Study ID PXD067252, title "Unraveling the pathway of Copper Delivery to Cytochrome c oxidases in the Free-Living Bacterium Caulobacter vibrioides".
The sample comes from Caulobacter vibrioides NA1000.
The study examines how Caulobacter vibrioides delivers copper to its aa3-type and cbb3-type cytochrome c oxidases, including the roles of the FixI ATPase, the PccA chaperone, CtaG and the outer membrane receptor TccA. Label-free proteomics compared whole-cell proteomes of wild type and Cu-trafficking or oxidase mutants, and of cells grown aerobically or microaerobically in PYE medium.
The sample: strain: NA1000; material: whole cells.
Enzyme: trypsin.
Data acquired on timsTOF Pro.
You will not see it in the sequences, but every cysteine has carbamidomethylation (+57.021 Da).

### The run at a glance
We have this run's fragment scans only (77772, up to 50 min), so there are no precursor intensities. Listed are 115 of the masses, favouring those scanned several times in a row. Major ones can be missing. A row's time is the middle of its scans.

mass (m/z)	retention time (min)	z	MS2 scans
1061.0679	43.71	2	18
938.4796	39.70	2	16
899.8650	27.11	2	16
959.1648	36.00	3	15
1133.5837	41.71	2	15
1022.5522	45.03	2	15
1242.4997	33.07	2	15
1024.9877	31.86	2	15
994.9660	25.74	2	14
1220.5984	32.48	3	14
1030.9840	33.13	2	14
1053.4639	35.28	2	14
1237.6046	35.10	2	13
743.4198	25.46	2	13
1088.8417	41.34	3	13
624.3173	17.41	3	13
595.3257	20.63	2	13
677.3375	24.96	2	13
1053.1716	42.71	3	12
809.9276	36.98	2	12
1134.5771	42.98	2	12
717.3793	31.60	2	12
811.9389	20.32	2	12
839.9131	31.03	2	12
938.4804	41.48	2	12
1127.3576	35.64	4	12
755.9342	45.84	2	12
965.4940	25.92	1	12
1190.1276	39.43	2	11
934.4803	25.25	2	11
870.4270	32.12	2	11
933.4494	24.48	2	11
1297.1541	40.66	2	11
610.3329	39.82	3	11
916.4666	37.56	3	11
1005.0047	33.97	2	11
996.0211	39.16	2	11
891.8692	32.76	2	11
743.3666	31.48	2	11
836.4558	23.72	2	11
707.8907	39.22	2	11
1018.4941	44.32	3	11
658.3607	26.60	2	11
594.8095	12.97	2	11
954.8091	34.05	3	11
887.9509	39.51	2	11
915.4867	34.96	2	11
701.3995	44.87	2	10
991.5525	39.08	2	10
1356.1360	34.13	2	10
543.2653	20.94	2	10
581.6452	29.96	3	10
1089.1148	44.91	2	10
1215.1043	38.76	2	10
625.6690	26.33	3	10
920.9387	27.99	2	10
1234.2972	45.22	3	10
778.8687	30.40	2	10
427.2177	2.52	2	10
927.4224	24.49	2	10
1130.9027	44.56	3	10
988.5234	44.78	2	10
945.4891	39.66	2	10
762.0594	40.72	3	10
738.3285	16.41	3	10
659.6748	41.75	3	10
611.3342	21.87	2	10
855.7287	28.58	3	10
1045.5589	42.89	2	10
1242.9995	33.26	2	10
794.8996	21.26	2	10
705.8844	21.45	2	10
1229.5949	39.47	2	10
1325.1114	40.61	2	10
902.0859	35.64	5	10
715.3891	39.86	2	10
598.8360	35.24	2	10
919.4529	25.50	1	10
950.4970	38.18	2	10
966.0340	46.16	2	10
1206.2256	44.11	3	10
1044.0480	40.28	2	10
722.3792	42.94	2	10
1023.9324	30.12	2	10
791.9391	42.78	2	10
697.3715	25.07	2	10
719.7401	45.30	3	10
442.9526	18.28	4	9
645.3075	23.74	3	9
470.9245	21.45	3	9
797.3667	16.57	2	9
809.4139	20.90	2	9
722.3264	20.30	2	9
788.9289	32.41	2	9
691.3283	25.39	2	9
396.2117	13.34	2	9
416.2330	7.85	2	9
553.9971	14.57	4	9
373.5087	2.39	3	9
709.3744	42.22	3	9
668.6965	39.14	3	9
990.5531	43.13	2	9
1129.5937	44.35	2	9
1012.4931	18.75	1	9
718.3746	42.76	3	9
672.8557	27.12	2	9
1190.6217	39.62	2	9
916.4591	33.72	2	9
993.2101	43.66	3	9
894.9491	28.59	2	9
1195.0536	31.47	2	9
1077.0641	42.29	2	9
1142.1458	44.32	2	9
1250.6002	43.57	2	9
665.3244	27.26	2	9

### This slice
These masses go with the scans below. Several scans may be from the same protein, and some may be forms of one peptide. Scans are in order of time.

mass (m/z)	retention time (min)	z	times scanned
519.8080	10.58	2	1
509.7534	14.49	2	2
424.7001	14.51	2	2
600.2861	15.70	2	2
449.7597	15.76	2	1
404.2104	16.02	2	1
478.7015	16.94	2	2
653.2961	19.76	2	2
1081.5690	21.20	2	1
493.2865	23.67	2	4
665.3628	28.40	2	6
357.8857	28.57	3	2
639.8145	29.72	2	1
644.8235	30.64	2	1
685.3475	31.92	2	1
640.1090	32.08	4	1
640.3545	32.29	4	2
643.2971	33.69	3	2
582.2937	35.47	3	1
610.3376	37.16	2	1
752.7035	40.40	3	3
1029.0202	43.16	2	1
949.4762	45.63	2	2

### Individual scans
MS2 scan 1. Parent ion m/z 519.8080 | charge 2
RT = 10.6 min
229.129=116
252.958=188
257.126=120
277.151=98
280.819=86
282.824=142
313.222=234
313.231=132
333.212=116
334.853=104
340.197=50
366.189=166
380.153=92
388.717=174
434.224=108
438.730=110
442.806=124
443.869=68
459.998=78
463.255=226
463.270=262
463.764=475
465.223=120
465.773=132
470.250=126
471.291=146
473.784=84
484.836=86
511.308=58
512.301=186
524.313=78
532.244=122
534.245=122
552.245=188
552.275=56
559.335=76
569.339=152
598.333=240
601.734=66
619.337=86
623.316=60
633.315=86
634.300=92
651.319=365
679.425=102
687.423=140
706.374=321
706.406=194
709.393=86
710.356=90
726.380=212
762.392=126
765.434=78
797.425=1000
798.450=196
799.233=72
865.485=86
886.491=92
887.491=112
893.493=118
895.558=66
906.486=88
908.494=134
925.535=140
Plausible peptides:
* LKAQGAHSVK [high, 99%]
Fragment matches: 797.425 [y8], 463.270 [y9 2+], 598.333 [y6], 313.222 [b3], 726.380 [y7], 706.406 [b7], 569.339 [b6], 925.535 [y9], 908.494 [y9-NH3], 257.126 [int AQG], 333.212 [y3]

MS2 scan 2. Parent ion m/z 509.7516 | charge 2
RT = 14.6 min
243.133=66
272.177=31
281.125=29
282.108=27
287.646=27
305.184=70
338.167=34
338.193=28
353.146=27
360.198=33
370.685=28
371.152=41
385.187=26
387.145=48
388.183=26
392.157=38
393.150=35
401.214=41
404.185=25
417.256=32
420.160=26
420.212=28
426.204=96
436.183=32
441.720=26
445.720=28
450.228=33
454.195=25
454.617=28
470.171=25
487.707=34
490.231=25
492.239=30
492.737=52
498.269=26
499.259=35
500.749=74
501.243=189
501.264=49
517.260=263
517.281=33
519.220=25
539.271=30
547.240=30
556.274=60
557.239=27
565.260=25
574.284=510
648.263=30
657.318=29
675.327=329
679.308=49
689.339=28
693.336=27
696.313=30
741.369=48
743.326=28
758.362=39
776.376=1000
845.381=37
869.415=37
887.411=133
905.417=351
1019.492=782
Plausible peptides:
* IETTGPDTGK [fairly high, 90%]
Fragment matches: 776.376 [y8], 574.284 [y6], 905.417 [y9], 675.327 [y7], 517.260 [y5], 501.243 [precursor-NH3 2+], 887.411 [y9-H2O], 500.749 [precursor-H2O 2+], 305.184 [y3], 243.133 [b2], 556.274 [y6-H2O], 371.152 [int TGPD], 758.362 [y8-H2O], 338.167 [y7 2+], 696.313 [b7-H2O], 657.318 [y7-H2O], 420.212 [y4], 287.646 [y6 2+]

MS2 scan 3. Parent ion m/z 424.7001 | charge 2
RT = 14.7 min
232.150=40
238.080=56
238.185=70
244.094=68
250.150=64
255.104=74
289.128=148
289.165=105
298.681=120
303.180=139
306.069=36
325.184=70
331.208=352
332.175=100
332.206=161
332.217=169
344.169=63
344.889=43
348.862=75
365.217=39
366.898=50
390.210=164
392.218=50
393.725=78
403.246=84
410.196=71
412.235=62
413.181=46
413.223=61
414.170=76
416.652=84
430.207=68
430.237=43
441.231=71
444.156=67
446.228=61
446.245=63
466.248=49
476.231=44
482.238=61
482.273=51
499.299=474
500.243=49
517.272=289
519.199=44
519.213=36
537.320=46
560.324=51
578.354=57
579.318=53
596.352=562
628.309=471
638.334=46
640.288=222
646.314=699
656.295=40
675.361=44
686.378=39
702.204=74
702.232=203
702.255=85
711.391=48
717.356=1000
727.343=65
Plausible peptides:
* MAEADGVR [high, 99%]
Fragment matches: 717.356 [y7], 646.314 [y6], 628.309 [y6-H2O], 331.208 [y3], 517.272 [y5], 244.094 [int ADG], 500.243 [y5-NH3]

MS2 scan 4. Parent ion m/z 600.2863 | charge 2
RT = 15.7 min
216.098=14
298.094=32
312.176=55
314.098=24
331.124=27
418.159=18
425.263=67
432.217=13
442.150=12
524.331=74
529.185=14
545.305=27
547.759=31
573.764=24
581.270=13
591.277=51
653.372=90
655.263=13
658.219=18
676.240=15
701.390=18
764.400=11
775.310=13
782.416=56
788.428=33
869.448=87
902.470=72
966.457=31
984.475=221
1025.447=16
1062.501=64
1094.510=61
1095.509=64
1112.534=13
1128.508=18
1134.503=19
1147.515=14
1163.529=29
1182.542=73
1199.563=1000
Plausible peptides:
* HCNSGVLAADR [fairly high, 90%]
Fragment matches: 1199.563 [precursor], 902.470 [y9], 1062.501 [y10], 591.277 [precursor-H2O 2+], 788.428 [y8], 298.094 [b2], 545.305 [y5], 701.390 [y7], 1025.447 [b10], 432.217 [y4], 655.263 [b6]
Probable second peptide in the scan: SQDSEEVIHR, 2+, precursor 600.29. Ions: 216.098 [b2], 312.176 [y2], 331.124 [b3], 418.159 [b4], 425.263 [y3], 524.331 [y4], 653.372 [y5], 676.240 [b6], 775.310 [b7], 782.416 [y6], 869.448 [y7], 984.475 [y8], 1112.534 [y9]

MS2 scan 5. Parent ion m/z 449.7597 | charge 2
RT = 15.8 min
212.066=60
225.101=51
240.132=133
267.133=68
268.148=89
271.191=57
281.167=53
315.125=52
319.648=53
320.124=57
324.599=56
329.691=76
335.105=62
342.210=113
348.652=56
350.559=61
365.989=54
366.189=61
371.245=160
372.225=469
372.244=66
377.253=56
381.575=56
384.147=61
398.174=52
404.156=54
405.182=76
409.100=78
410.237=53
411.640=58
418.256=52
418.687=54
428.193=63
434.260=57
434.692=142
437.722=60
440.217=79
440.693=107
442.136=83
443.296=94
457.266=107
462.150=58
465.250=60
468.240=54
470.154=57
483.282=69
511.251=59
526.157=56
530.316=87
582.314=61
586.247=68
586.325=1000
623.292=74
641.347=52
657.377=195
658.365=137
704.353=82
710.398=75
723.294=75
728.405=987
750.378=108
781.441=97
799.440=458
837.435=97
Plausible peptides:
* VAAAGGTPVR [high, 99%]
Fragment matches: 586.325 [y6], 728.405 [y8], 799.440 [y9], 657.377 [y7], 371.245 [y3], 781.441 [y9-H2O], 710.398 [y8-H2O]

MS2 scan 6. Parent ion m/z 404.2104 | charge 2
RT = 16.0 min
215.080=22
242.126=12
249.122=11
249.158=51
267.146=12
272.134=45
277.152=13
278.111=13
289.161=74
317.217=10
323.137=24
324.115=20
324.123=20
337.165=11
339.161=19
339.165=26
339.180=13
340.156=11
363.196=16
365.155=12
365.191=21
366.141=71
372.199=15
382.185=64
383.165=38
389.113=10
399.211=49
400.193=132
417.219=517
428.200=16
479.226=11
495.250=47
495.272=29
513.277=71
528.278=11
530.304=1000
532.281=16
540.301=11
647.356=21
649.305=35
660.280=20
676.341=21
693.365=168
Plausible peptides:
* GGYLQNR [high, 99%]
Fragment matches: 530.304 [y4], 417.219 [y3], 693.365 [y5], 400.193 [y3-NH3], 289.161 [y2], 513.277 [y4-NH3], 249.158 [int YL-CO], 399.211 [y3-H2O], 272.134 [y2-NH3], 676.341 [y5-NH3], 277.152 [int YL], 278.111 [b3]

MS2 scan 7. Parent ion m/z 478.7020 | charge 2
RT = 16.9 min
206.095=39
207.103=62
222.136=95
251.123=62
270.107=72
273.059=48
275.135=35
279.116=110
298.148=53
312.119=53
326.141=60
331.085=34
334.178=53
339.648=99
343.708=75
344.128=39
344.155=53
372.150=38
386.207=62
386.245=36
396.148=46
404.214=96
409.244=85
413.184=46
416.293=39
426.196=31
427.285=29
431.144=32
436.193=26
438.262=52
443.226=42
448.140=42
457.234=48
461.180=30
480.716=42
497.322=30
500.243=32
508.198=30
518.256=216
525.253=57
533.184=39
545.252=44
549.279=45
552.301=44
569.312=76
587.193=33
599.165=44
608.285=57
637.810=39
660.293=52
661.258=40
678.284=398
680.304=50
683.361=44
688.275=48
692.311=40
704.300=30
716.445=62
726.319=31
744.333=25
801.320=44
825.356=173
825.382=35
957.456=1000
Plausible peptides:
* MFCGGAGEK [high, 99%]
Fragment matches: 678.284 [y7], 518.256 [y6], 825.356 [y8], 279.116 [b2], 339.648 [y7 2+], 404.214 [y4], 386.207 [y4-H2O], 251.123 [a2], 413.184 [y8 2+], 443.226 [y5-H2O], 661.258 [y7-NH3], 500.243 [y6-H2O]

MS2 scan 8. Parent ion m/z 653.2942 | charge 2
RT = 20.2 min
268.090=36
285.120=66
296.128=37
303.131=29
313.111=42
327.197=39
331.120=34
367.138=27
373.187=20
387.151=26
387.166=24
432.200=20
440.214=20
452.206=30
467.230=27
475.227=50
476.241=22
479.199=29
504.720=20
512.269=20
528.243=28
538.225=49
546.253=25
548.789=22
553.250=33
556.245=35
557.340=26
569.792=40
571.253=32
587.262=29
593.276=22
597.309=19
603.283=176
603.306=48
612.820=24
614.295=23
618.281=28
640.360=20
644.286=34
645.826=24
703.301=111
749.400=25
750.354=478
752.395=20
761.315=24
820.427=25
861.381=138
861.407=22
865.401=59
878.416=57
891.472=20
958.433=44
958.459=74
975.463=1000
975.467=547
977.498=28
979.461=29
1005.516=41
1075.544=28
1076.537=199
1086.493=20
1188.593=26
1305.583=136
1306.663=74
Plausible peptides:
* GGSEPQFGAANDR [high, 99%]
Fragment matches: 975.463 [y9], 750.354 [y7], 603.283 [y6], 861.381 [y8-NH3], 1305.583 [precursor], 703.301 [b7], 878.416 [y8], 475.227 [y4], 538.225 [b6-H2O], 958.433 [y9-NH3], 313.111 [b4-H2O], 556.245 [b6], 331.120 [b4], 644.286 [precursor-H2O 2+], 303.131 [a4], 587.262 [y11-H2O 2+], 528.243 [y5-H2O], 546.253 [y5], 387.166 [y3-NH3], 373.187 [int PQF], 1086.493 [y10-H2O]

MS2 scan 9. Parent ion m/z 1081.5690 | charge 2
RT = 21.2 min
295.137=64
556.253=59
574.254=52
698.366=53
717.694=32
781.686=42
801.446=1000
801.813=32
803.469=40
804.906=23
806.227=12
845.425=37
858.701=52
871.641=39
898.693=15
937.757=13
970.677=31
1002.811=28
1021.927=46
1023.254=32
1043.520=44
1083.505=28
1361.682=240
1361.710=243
Plausible peptides:
* ADIPAGDYTLDKTHASLVFK [low, 60%]
Fragment matches: 1361.682 [b13]

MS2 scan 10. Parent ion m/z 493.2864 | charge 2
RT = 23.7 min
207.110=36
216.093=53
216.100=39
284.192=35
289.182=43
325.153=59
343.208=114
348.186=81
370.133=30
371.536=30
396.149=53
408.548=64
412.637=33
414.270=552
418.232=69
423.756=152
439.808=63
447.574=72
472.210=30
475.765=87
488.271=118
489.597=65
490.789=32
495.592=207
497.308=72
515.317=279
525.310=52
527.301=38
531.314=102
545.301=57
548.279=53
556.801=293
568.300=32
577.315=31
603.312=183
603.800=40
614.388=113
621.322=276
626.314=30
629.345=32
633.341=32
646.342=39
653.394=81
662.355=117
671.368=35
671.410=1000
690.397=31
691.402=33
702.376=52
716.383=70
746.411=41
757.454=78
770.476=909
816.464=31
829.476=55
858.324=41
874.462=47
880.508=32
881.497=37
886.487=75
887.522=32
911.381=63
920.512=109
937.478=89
Plausible peptides:
* SQVGVTPGLK [high, 99%]
Fragment matches: 671.410 [y7], 770.476 [y8], 414.270 [y4], 515.317 [y5], 614.388 [y6], 653.394 [y7-H2O], 497.308 [y5-H2O], 216.100 [b2]

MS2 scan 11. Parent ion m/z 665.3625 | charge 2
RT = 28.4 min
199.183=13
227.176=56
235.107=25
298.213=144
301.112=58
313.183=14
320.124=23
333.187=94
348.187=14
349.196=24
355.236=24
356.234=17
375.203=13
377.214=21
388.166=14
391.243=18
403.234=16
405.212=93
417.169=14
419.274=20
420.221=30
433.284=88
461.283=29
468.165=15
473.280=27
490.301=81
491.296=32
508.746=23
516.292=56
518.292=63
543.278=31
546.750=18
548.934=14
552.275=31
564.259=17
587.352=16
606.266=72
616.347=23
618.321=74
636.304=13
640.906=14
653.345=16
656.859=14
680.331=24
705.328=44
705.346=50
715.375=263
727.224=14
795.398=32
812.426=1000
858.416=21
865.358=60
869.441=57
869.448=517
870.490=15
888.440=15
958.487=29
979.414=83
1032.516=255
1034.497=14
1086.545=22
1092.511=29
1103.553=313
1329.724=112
Plausible peptides:
* ILAYGPPPTSGTR [high, 99%]
Fragment matches: 812.426 [y8], 869.448 [y9], 1103.553 [y11], 715.375 [y7], 1032.516 [y10], 298.213 [b3], 1329.724 [precursor], 333.187 [y3], 405.212 [int LAYG], 618.321 [y6], 227.176 [b2], 795.398 [y8-NH3], 552.275 [y11 2+], 543.278 [y11-H2O 2+], 420.221 [y4], 235.107 [int AY], 199.183 [a2]

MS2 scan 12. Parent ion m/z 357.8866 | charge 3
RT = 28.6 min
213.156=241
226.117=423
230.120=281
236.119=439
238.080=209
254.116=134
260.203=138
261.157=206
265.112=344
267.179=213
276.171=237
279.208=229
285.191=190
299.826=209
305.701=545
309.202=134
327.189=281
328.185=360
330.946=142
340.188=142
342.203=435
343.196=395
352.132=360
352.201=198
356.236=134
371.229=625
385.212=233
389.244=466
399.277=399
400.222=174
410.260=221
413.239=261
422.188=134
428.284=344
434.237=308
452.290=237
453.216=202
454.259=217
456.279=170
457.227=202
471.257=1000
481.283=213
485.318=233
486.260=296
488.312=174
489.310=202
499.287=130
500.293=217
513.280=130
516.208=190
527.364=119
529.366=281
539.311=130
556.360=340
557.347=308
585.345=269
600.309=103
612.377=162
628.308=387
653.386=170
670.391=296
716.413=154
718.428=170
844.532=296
Plausible peptides:
* AGVKDIVEIK [fairly high, 90%]
Fragment matches: 471.257 [b5], 371.229 [y3-H2O], 389.244 [y3], 342.203 [b7 2+], 454.259 [b9-H2O 2+], 488.312 [y4], 716.413 [y6], 356.236 [b4]

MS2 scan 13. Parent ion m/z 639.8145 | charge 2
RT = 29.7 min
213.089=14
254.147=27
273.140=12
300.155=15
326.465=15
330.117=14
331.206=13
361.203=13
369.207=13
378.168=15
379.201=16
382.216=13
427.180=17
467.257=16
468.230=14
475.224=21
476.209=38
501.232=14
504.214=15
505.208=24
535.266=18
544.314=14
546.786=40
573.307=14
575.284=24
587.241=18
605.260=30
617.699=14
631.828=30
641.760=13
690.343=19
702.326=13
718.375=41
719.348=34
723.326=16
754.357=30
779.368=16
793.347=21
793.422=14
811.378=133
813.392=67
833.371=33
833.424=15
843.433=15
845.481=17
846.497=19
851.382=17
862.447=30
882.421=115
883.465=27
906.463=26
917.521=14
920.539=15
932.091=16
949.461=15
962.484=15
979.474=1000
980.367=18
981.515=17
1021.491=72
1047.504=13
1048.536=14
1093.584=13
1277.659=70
Plausible peptides:
* ADIPAGDYTLDK [fairly high, 90%]
Fragment matches: 979.474 [y9], 811.378 [y7], 882.421 [y8], 546.786 [y10 2+], 605.260 [int PAGDYT], 754.357 [y6], 379.201 [b4-H2O], 300.155 [b3]

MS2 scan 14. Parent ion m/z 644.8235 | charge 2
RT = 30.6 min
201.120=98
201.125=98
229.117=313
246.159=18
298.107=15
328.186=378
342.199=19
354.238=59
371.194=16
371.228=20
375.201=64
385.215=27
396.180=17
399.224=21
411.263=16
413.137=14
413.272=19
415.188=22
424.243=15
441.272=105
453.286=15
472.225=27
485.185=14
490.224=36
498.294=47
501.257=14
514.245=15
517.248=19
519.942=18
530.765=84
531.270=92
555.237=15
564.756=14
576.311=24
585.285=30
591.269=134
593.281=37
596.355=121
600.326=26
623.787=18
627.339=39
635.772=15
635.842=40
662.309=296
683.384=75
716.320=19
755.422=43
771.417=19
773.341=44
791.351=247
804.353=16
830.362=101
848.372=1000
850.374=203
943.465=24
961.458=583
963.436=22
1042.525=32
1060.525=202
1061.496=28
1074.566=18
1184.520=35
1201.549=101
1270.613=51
Plausible peptides:
* DIVLGEATDEAR [high, 99%]
Fragment matches: 848.372 [y8], 961.458 [y9], 328.186 [b3], 229.117 [b2], 662.309 [y6], 791.351 [y7], 1060.525 [y10], 591.269 [y5], 441.272 [b4], 830.362 [y8-H2O], 201.125 [a2], 531.270 [y10 2+ 13C], 530.765 [y10 2+], 375.201 [y3], 498.294 [b5], 773.341 [y7-H2O], 627.339 [b6], 490.224 [y4], 1042.525 [y10-H2O], 472.225 [y9-H2O 2+], 399.224 [int VLGE], 413.272 [a4], 246.159 [y2], 396.180 [y7 2+], 371.194 [int LGEA]

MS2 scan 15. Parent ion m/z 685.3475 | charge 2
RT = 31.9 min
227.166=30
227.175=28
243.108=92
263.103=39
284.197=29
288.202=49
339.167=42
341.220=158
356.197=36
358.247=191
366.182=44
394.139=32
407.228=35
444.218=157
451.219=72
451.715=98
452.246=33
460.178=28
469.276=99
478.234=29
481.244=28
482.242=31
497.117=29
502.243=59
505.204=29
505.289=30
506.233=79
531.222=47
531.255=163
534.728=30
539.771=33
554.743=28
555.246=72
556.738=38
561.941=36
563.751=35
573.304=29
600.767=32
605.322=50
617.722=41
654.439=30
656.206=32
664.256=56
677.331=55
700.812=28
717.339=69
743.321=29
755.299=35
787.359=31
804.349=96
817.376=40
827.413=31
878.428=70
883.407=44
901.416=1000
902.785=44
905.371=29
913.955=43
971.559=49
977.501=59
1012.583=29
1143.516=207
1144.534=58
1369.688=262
Plausible peptides:
* LLNQPSWSPDGR [high, 99%]
Fragment matches: 901.416 [y8], 1369.688 [precursor], 1143.516 [y10], 531.255 [y5], 341.220 [b3], 444.218 [y4], 469.276 [b4], 804.349 [y7], 243.108 [int NQ], 506.233 [y9-H2O 2+], 451.219 [y8 2+], 717.339 [y6], 883.407 [y8-H2O], 563.751 [y10-NH3 2+], 452.246 [b4-NH3], 227.175 [b2]

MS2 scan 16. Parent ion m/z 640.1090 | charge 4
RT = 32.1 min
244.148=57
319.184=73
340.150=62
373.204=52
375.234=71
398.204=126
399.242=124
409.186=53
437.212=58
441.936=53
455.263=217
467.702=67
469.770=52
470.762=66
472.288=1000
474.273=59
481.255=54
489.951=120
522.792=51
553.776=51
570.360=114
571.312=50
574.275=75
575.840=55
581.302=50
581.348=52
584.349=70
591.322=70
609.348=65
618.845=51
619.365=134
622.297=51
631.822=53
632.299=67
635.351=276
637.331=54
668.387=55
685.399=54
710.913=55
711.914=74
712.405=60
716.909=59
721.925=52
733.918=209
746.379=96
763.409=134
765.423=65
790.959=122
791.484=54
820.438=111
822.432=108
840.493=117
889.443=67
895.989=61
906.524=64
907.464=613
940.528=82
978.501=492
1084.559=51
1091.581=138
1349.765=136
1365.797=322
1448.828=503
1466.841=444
Plausible peptides:
* IKGASINGVKPTAQTIASGQYPLSR [high, 99%]
Fragment matches: 472.288 [y4], 907.464 [y8], 1448.828 [b15-H2O], 978.501 [y9], 1466.841 [b15], 1365.797 [b14], 635.351 [y5], 455.263 [y4-NH3], 733.918 [b15 2+], 1091.581 [y10], 619.365 [b13 2+], 763.409 [y6], 398.204 [int PTAQ], 840.493 [b9], 570.360 [b6], 820.438 [y7], 746.379 [y6-NH3], 375.234 [y3], 889.443 [y8-H2O], 373.204 [y6-H2O 2+]

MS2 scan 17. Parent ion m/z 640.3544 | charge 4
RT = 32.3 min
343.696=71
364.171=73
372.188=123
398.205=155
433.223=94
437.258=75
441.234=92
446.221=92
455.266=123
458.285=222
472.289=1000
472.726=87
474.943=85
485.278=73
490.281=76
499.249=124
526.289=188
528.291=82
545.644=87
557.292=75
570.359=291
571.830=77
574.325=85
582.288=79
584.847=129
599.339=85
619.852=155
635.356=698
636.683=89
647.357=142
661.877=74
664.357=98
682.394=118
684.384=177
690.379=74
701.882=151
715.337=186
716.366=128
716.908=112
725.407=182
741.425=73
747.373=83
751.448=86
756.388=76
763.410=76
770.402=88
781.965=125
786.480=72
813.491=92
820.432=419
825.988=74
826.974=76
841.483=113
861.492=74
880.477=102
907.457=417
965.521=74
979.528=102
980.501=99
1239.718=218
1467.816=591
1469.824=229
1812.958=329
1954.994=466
Plausible peptides:
* IKGASIN[Deamidated]GVKPTAQTIASGQYPLSR [low, 45%]
Fragment matches: 472.289 [y4], 635.356 [y5], 1467.816 [b15], 820.432 [y7], 907.457 [y8], 570.359 [b6], 725.407 [b15-H2O 2+], 398.205 [int PTAQ], 619.852 [b13 2+], 499.249 [int PTAQT], 455.266 [y4-NH3], 841.483 [b9], 599.339 [b19 3+], 763.410 [y6], 861.492 [b18-NH3 2+]

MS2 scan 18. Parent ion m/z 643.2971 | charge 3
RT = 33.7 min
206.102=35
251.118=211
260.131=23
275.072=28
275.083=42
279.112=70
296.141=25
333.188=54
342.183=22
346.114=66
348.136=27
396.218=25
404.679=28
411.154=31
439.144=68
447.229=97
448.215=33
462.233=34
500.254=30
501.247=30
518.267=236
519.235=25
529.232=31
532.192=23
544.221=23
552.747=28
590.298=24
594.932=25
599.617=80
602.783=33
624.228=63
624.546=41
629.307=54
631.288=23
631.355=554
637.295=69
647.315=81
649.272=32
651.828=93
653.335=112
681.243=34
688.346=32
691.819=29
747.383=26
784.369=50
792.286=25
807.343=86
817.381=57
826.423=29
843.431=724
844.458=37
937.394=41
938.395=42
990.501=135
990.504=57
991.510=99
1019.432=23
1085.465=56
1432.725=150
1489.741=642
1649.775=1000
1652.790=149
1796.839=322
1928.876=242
Against scan 7, this peptide measures about 971.48 Da heavier. Shared peaks include that scan's b2. Shifted by that mass: scan 7's y6 to 1489.741 (y15 here), y7 to 1649.775 (y16 here), y8 to 1796.839 (y17 here).
Plausible peptides:
* MFCGGAGEKFPDIANASR [high, 99%]
Fragment matches: 1649.775 [y16], 843.431 [y8], 1489.741 [y15], 631.355 [y6], 1796.839 [y17], 518.267 [y5], 251.118 [a2], 1432.725 [y14], 990.501 [y9], 991.510 [y9 13C], 447.229 [y4], 599.617 [y17 3+], 279.112 [b2], 637.295 [precursor-H2O 3+], 439.144 [b3], 624.228 [b6], 1085.465 [b10], 333.188 [y3], 938.395 [b9], 275.083 [int CGG], 681.243 [b7], 462.233 [int GEKF], 649.272 [b12 2+], 688.346 [y13 2+], 411.154 [a3], 500.254 [y5-H2O], 501.247 [y5-NH3], 792.286 [b8-H2O]

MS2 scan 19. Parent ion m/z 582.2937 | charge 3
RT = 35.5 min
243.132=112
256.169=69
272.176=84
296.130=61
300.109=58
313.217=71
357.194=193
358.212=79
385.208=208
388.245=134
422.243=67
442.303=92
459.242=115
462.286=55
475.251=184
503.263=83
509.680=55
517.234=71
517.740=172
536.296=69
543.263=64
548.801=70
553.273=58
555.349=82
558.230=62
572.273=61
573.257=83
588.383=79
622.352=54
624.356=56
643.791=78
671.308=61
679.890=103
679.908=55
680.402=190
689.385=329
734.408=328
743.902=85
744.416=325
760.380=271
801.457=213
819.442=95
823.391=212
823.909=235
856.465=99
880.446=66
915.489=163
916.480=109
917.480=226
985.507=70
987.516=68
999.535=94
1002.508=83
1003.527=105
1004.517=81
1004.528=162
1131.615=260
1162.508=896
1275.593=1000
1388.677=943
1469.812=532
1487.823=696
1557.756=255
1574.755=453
Plausible peptides:
* VAWLIEASDGAEDGRR [high, 99%]
Fragment matches: 1275.593 [y12], 1388.677 [y13], 1162.508 [y11], 1574.755 [y14], 760.380 [y7], 1557.756 [y14-NH3], 823.391 [y15 2+], 357.194 [b3], 388.245 [y3], 243.132 [y4-H2O 2+], 503.263 [y4], 517.234 [y10 2+], 985.507 [b9]
Probable second peptide in the scan: AALEIIKSPETLDNVK, 3+, precursor 581.00. Ions: 385.208 [b4], 475.251 [y4], 689.385 [y6], 1002.508 [y9]

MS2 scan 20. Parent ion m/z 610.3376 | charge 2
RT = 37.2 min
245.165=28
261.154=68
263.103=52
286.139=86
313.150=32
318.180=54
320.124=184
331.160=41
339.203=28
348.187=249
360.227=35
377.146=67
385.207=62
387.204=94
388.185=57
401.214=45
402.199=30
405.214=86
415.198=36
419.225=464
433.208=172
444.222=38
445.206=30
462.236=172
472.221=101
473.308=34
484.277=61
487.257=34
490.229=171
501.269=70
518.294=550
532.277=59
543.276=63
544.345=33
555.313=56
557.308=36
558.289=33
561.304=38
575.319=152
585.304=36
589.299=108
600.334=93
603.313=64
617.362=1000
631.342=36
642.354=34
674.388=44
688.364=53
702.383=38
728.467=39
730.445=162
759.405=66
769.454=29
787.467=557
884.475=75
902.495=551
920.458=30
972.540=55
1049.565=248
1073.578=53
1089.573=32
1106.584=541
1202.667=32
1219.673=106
Plausible peptides:
* IGFDGIVVASNK [high, 99%]
Fragment matches: 617.362 [y6], 787.467 [y8], 902.495 [y9], 518.294 [y5], 1106.584 [y11], 419.225 [y4], 348.187 [y3], 1049.565 [y10], 320.124 [int GFD], 462.236 [a5], 433.208 [b4], 490.229 [b5], 730.445 [y7], 575.319 [a6], 1219.673 [precursor], 472.221 [b5-H2O], 600.334 [y6-NH3], 405.214 [a4], 286.139 [int DGI], 884.475 [y9-H2O], 501.269 [y5-NH3], 261.154 [y2], 377.146 [int GFDG], 603.313 [b6], 385.207 [int DGIV], 318.180 [b3], 263.103 [int FD], 401.214 [y4-H2O], 674.388 [a7], 331.160 [y3-NH3], 702.383 [b7], 415.198 [b4-H2O], 585.304 [b6-H2O], 402.199 [y4-NH3], 769.454 [y8-H2O]

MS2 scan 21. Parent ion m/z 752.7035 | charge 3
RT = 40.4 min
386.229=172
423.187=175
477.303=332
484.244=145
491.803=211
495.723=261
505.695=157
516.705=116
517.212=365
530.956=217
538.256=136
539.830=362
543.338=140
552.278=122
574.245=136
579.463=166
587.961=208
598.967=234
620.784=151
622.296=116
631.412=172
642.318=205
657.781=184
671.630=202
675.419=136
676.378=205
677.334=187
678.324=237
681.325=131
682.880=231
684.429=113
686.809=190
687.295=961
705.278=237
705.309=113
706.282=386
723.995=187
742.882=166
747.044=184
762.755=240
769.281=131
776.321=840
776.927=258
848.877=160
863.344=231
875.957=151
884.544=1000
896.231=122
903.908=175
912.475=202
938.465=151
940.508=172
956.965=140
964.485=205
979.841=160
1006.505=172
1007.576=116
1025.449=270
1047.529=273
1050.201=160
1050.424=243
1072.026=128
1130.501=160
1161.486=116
Plausible peptides:
* LSGFRPLLPPEWSANGREDD [fairly high, 90%]
Fragment matches: 884.544 [b8], 776.321 [y7], 539.830 [b10 2+], 705.278 [y6], 863.344 [y8], 747.044 [precursor-NH3 3+], 386.229 [b7 2+], 1072.026 [y19 2+], 516.705 [y9-NH3 2+]

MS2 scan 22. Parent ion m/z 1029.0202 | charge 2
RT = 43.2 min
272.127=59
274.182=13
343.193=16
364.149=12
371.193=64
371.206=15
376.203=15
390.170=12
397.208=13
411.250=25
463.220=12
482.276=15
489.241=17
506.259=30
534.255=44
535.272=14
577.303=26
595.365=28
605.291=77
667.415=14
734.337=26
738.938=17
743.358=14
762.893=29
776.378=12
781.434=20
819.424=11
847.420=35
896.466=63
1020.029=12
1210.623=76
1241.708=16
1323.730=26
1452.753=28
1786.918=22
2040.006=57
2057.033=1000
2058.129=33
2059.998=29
Plausible peptides:
* AAEVYAEINSLDDALAHVR [high, 99%]
Fragment matches: 2057.033 [precursor], 605.291 [b6], 1210.623 [y11], 371.193 [b4], 896.466 [y8], 272.127 [b3], 534.255 [b5], 847.420 [b8], 506.259 [a5], 595.365 [y5], 1452.753 [y13], 734.337 [b7], 577.303 [a6], 411.250 [y3], 781.434 [y7], 482.276 [y4], 274.182 [y2], 1020.029 [precursor-H2O 2+], 364.149 [int YAE], 463.220 [int AEVY], 819.424 [a8]

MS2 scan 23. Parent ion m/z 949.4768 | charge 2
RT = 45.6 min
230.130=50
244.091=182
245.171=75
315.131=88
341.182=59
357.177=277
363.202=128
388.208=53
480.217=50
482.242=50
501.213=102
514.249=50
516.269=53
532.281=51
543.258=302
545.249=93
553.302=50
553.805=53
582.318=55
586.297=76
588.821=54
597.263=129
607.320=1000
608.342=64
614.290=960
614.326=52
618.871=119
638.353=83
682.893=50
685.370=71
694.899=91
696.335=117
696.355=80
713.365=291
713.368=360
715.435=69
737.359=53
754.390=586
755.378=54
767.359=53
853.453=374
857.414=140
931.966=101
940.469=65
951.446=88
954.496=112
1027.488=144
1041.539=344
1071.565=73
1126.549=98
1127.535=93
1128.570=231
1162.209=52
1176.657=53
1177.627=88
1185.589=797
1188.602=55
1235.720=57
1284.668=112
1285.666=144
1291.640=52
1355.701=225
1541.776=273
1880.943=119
Plausible peptides:
* DQIWAVGSSTVFPFSTR [high, 99%]
Fragment matches: 607.320 [y5], 614.290 [b5], 1185.589 [y11], 754.390 [y6], 853.453 [y7], 1041.539 [y9], 543.258 [b4], 713.365 [b6], 357.177 [b3], 1541.776 [y14], 1128.570 [y10], 1355.701 [y13], 244.091 [b2], 1027.488 [b10-H2O], 1285.666 [y12 13C], 857.414 [b8], 597.263 [b5-NH3], 363.202 [y3], 696.335 [b6-NH3], 954.496 [y8], 1284.668 [y12], 1126.549 [b11-H2O], 1127.535 [b11-NH3], 586.297 [a5], 685.370 [a6], 940.469 [precursor-H2O 2+], 737.359 [y6-NH3], 1291.640 [b12]

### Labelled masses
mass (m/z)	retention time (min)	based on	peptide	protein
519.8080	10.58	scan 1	LKAQGAHSVK	TolB protein (A0A0H3C2S9)
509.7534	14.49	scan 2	IETTGPDTGK	YceI-like domain protein (A0A0H3CB88)
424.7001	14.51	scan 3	MAEADGVR	Tryptophan halogenase (A0A0H3C8I7)
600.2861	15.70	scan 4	HCNSGVLAADR	glmU
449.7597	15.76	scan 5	VAAAGGTPVR	TolB protein (A0A0H3C2S9)
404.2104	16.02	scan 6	GGYLQNR	Phosphate-binding protein (A0A0H3C9T4)
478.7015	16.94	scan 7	MFCGGAGEK	Phosphate-binding protein (A0A0H3C9T4)
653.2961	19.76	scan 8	GGSEPQFGAANDR	TolB protein (A0A0H3C2S9)
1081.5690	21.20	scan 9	ADIPAGDYTLDKTHASLVFK (uncertain)	YceI-like domain protein (A0A0H3CB88), if the peptide is right
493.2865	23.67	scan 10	SQVGVTPGLK	Phosphate-binding protein (A0A0H3C9T4)
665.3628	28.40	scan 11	ILAYGPPPTSGTR	Phosphate-binding protein (A0A0H3C9T4)
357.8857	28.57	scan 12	AGVKDIVEIK	Phosphate-binding protein (A0A0H3C9T4)
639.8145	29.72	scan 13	ADIPAGDYTLDK	YceI-like domain protein (A0A0H3CB88)
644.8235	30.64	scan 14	DIVLGEATDEAR	RNA-binding protein, YlxR family (A0A0H3C2L2)
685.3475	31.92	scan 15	LLNQPSWSPDGR	TolB protein (A0A0H3C2S9)
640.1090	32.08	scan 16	IKGASINGVKPTAQTIASGQYPLSR	Phosphate-binding protein (A0A0H3C9T4)
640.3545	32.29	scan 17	IKGASIN[Deamidated]GVKPTAQTIASGQYPLSR (only a guess)	Phosphate-binding protein (A0A0H3C9T4), if the peptide is right
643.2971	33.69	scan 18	MFCGGAGEKFPDIANASR	Phosphate-binding protein (A0A0H3C9T4)
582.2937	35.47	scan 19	VAWLIEASDGAEDGRR	RNA-binding protein, YlxR family (A0A0H3C2L2)
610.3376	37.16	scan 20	IGFDGIVVASNK	Phosphate-binding protein (A0A0H3C9T4)
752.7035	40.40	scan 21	LSGFRPLLPPEWSANGREDD	RNA-binding protein, YlxR family (A0A0H3C2L2)
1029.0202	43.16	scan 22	AAEVYAEINSLDDALAHVR	TolB protein (A0A0H3C2S9)
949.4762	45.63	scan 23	DQIWAVGSSTVFPFSTR	Phosphate-binding protein (A0A0H3C9T4)

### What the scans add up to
- Scans 1, 5, 8, 15 and 22: 5 peptides of TolB protein (CCNA_00115, A0A0H3C2S9). These scans cover residues 152-163, 505-514, 518-530, 811-829 and 831-840 of its 1109 residues.
- Scans 2 and 13: 2 peptides of YceI-like domain protein (CCNA_02692, A0A0H3CB88). These scans cover residues 41-52 and 135-144 of its 230 residues. Scan 9 may belong here too.
- Scans 6, 7, 10, 11, 12, 16, 18, 20 and 23: 9 peptides of Phosphate-binding protein (CCNA_01583, A0A0H3C9T4). These scans cover residues 25-41, 68-85, 98-119, 165-177, 255-279, 288-297 and 312-318 of its 346 residues. Scan 17 may belong here too.
- Scans 14, 19 and 21: 3 peptides of RNA-binding protein, YlxR family (CCNA_00042, A0A0H3C2L2). These scans cover residues 19-30, 128-143 and 197-216 of its 216 residues.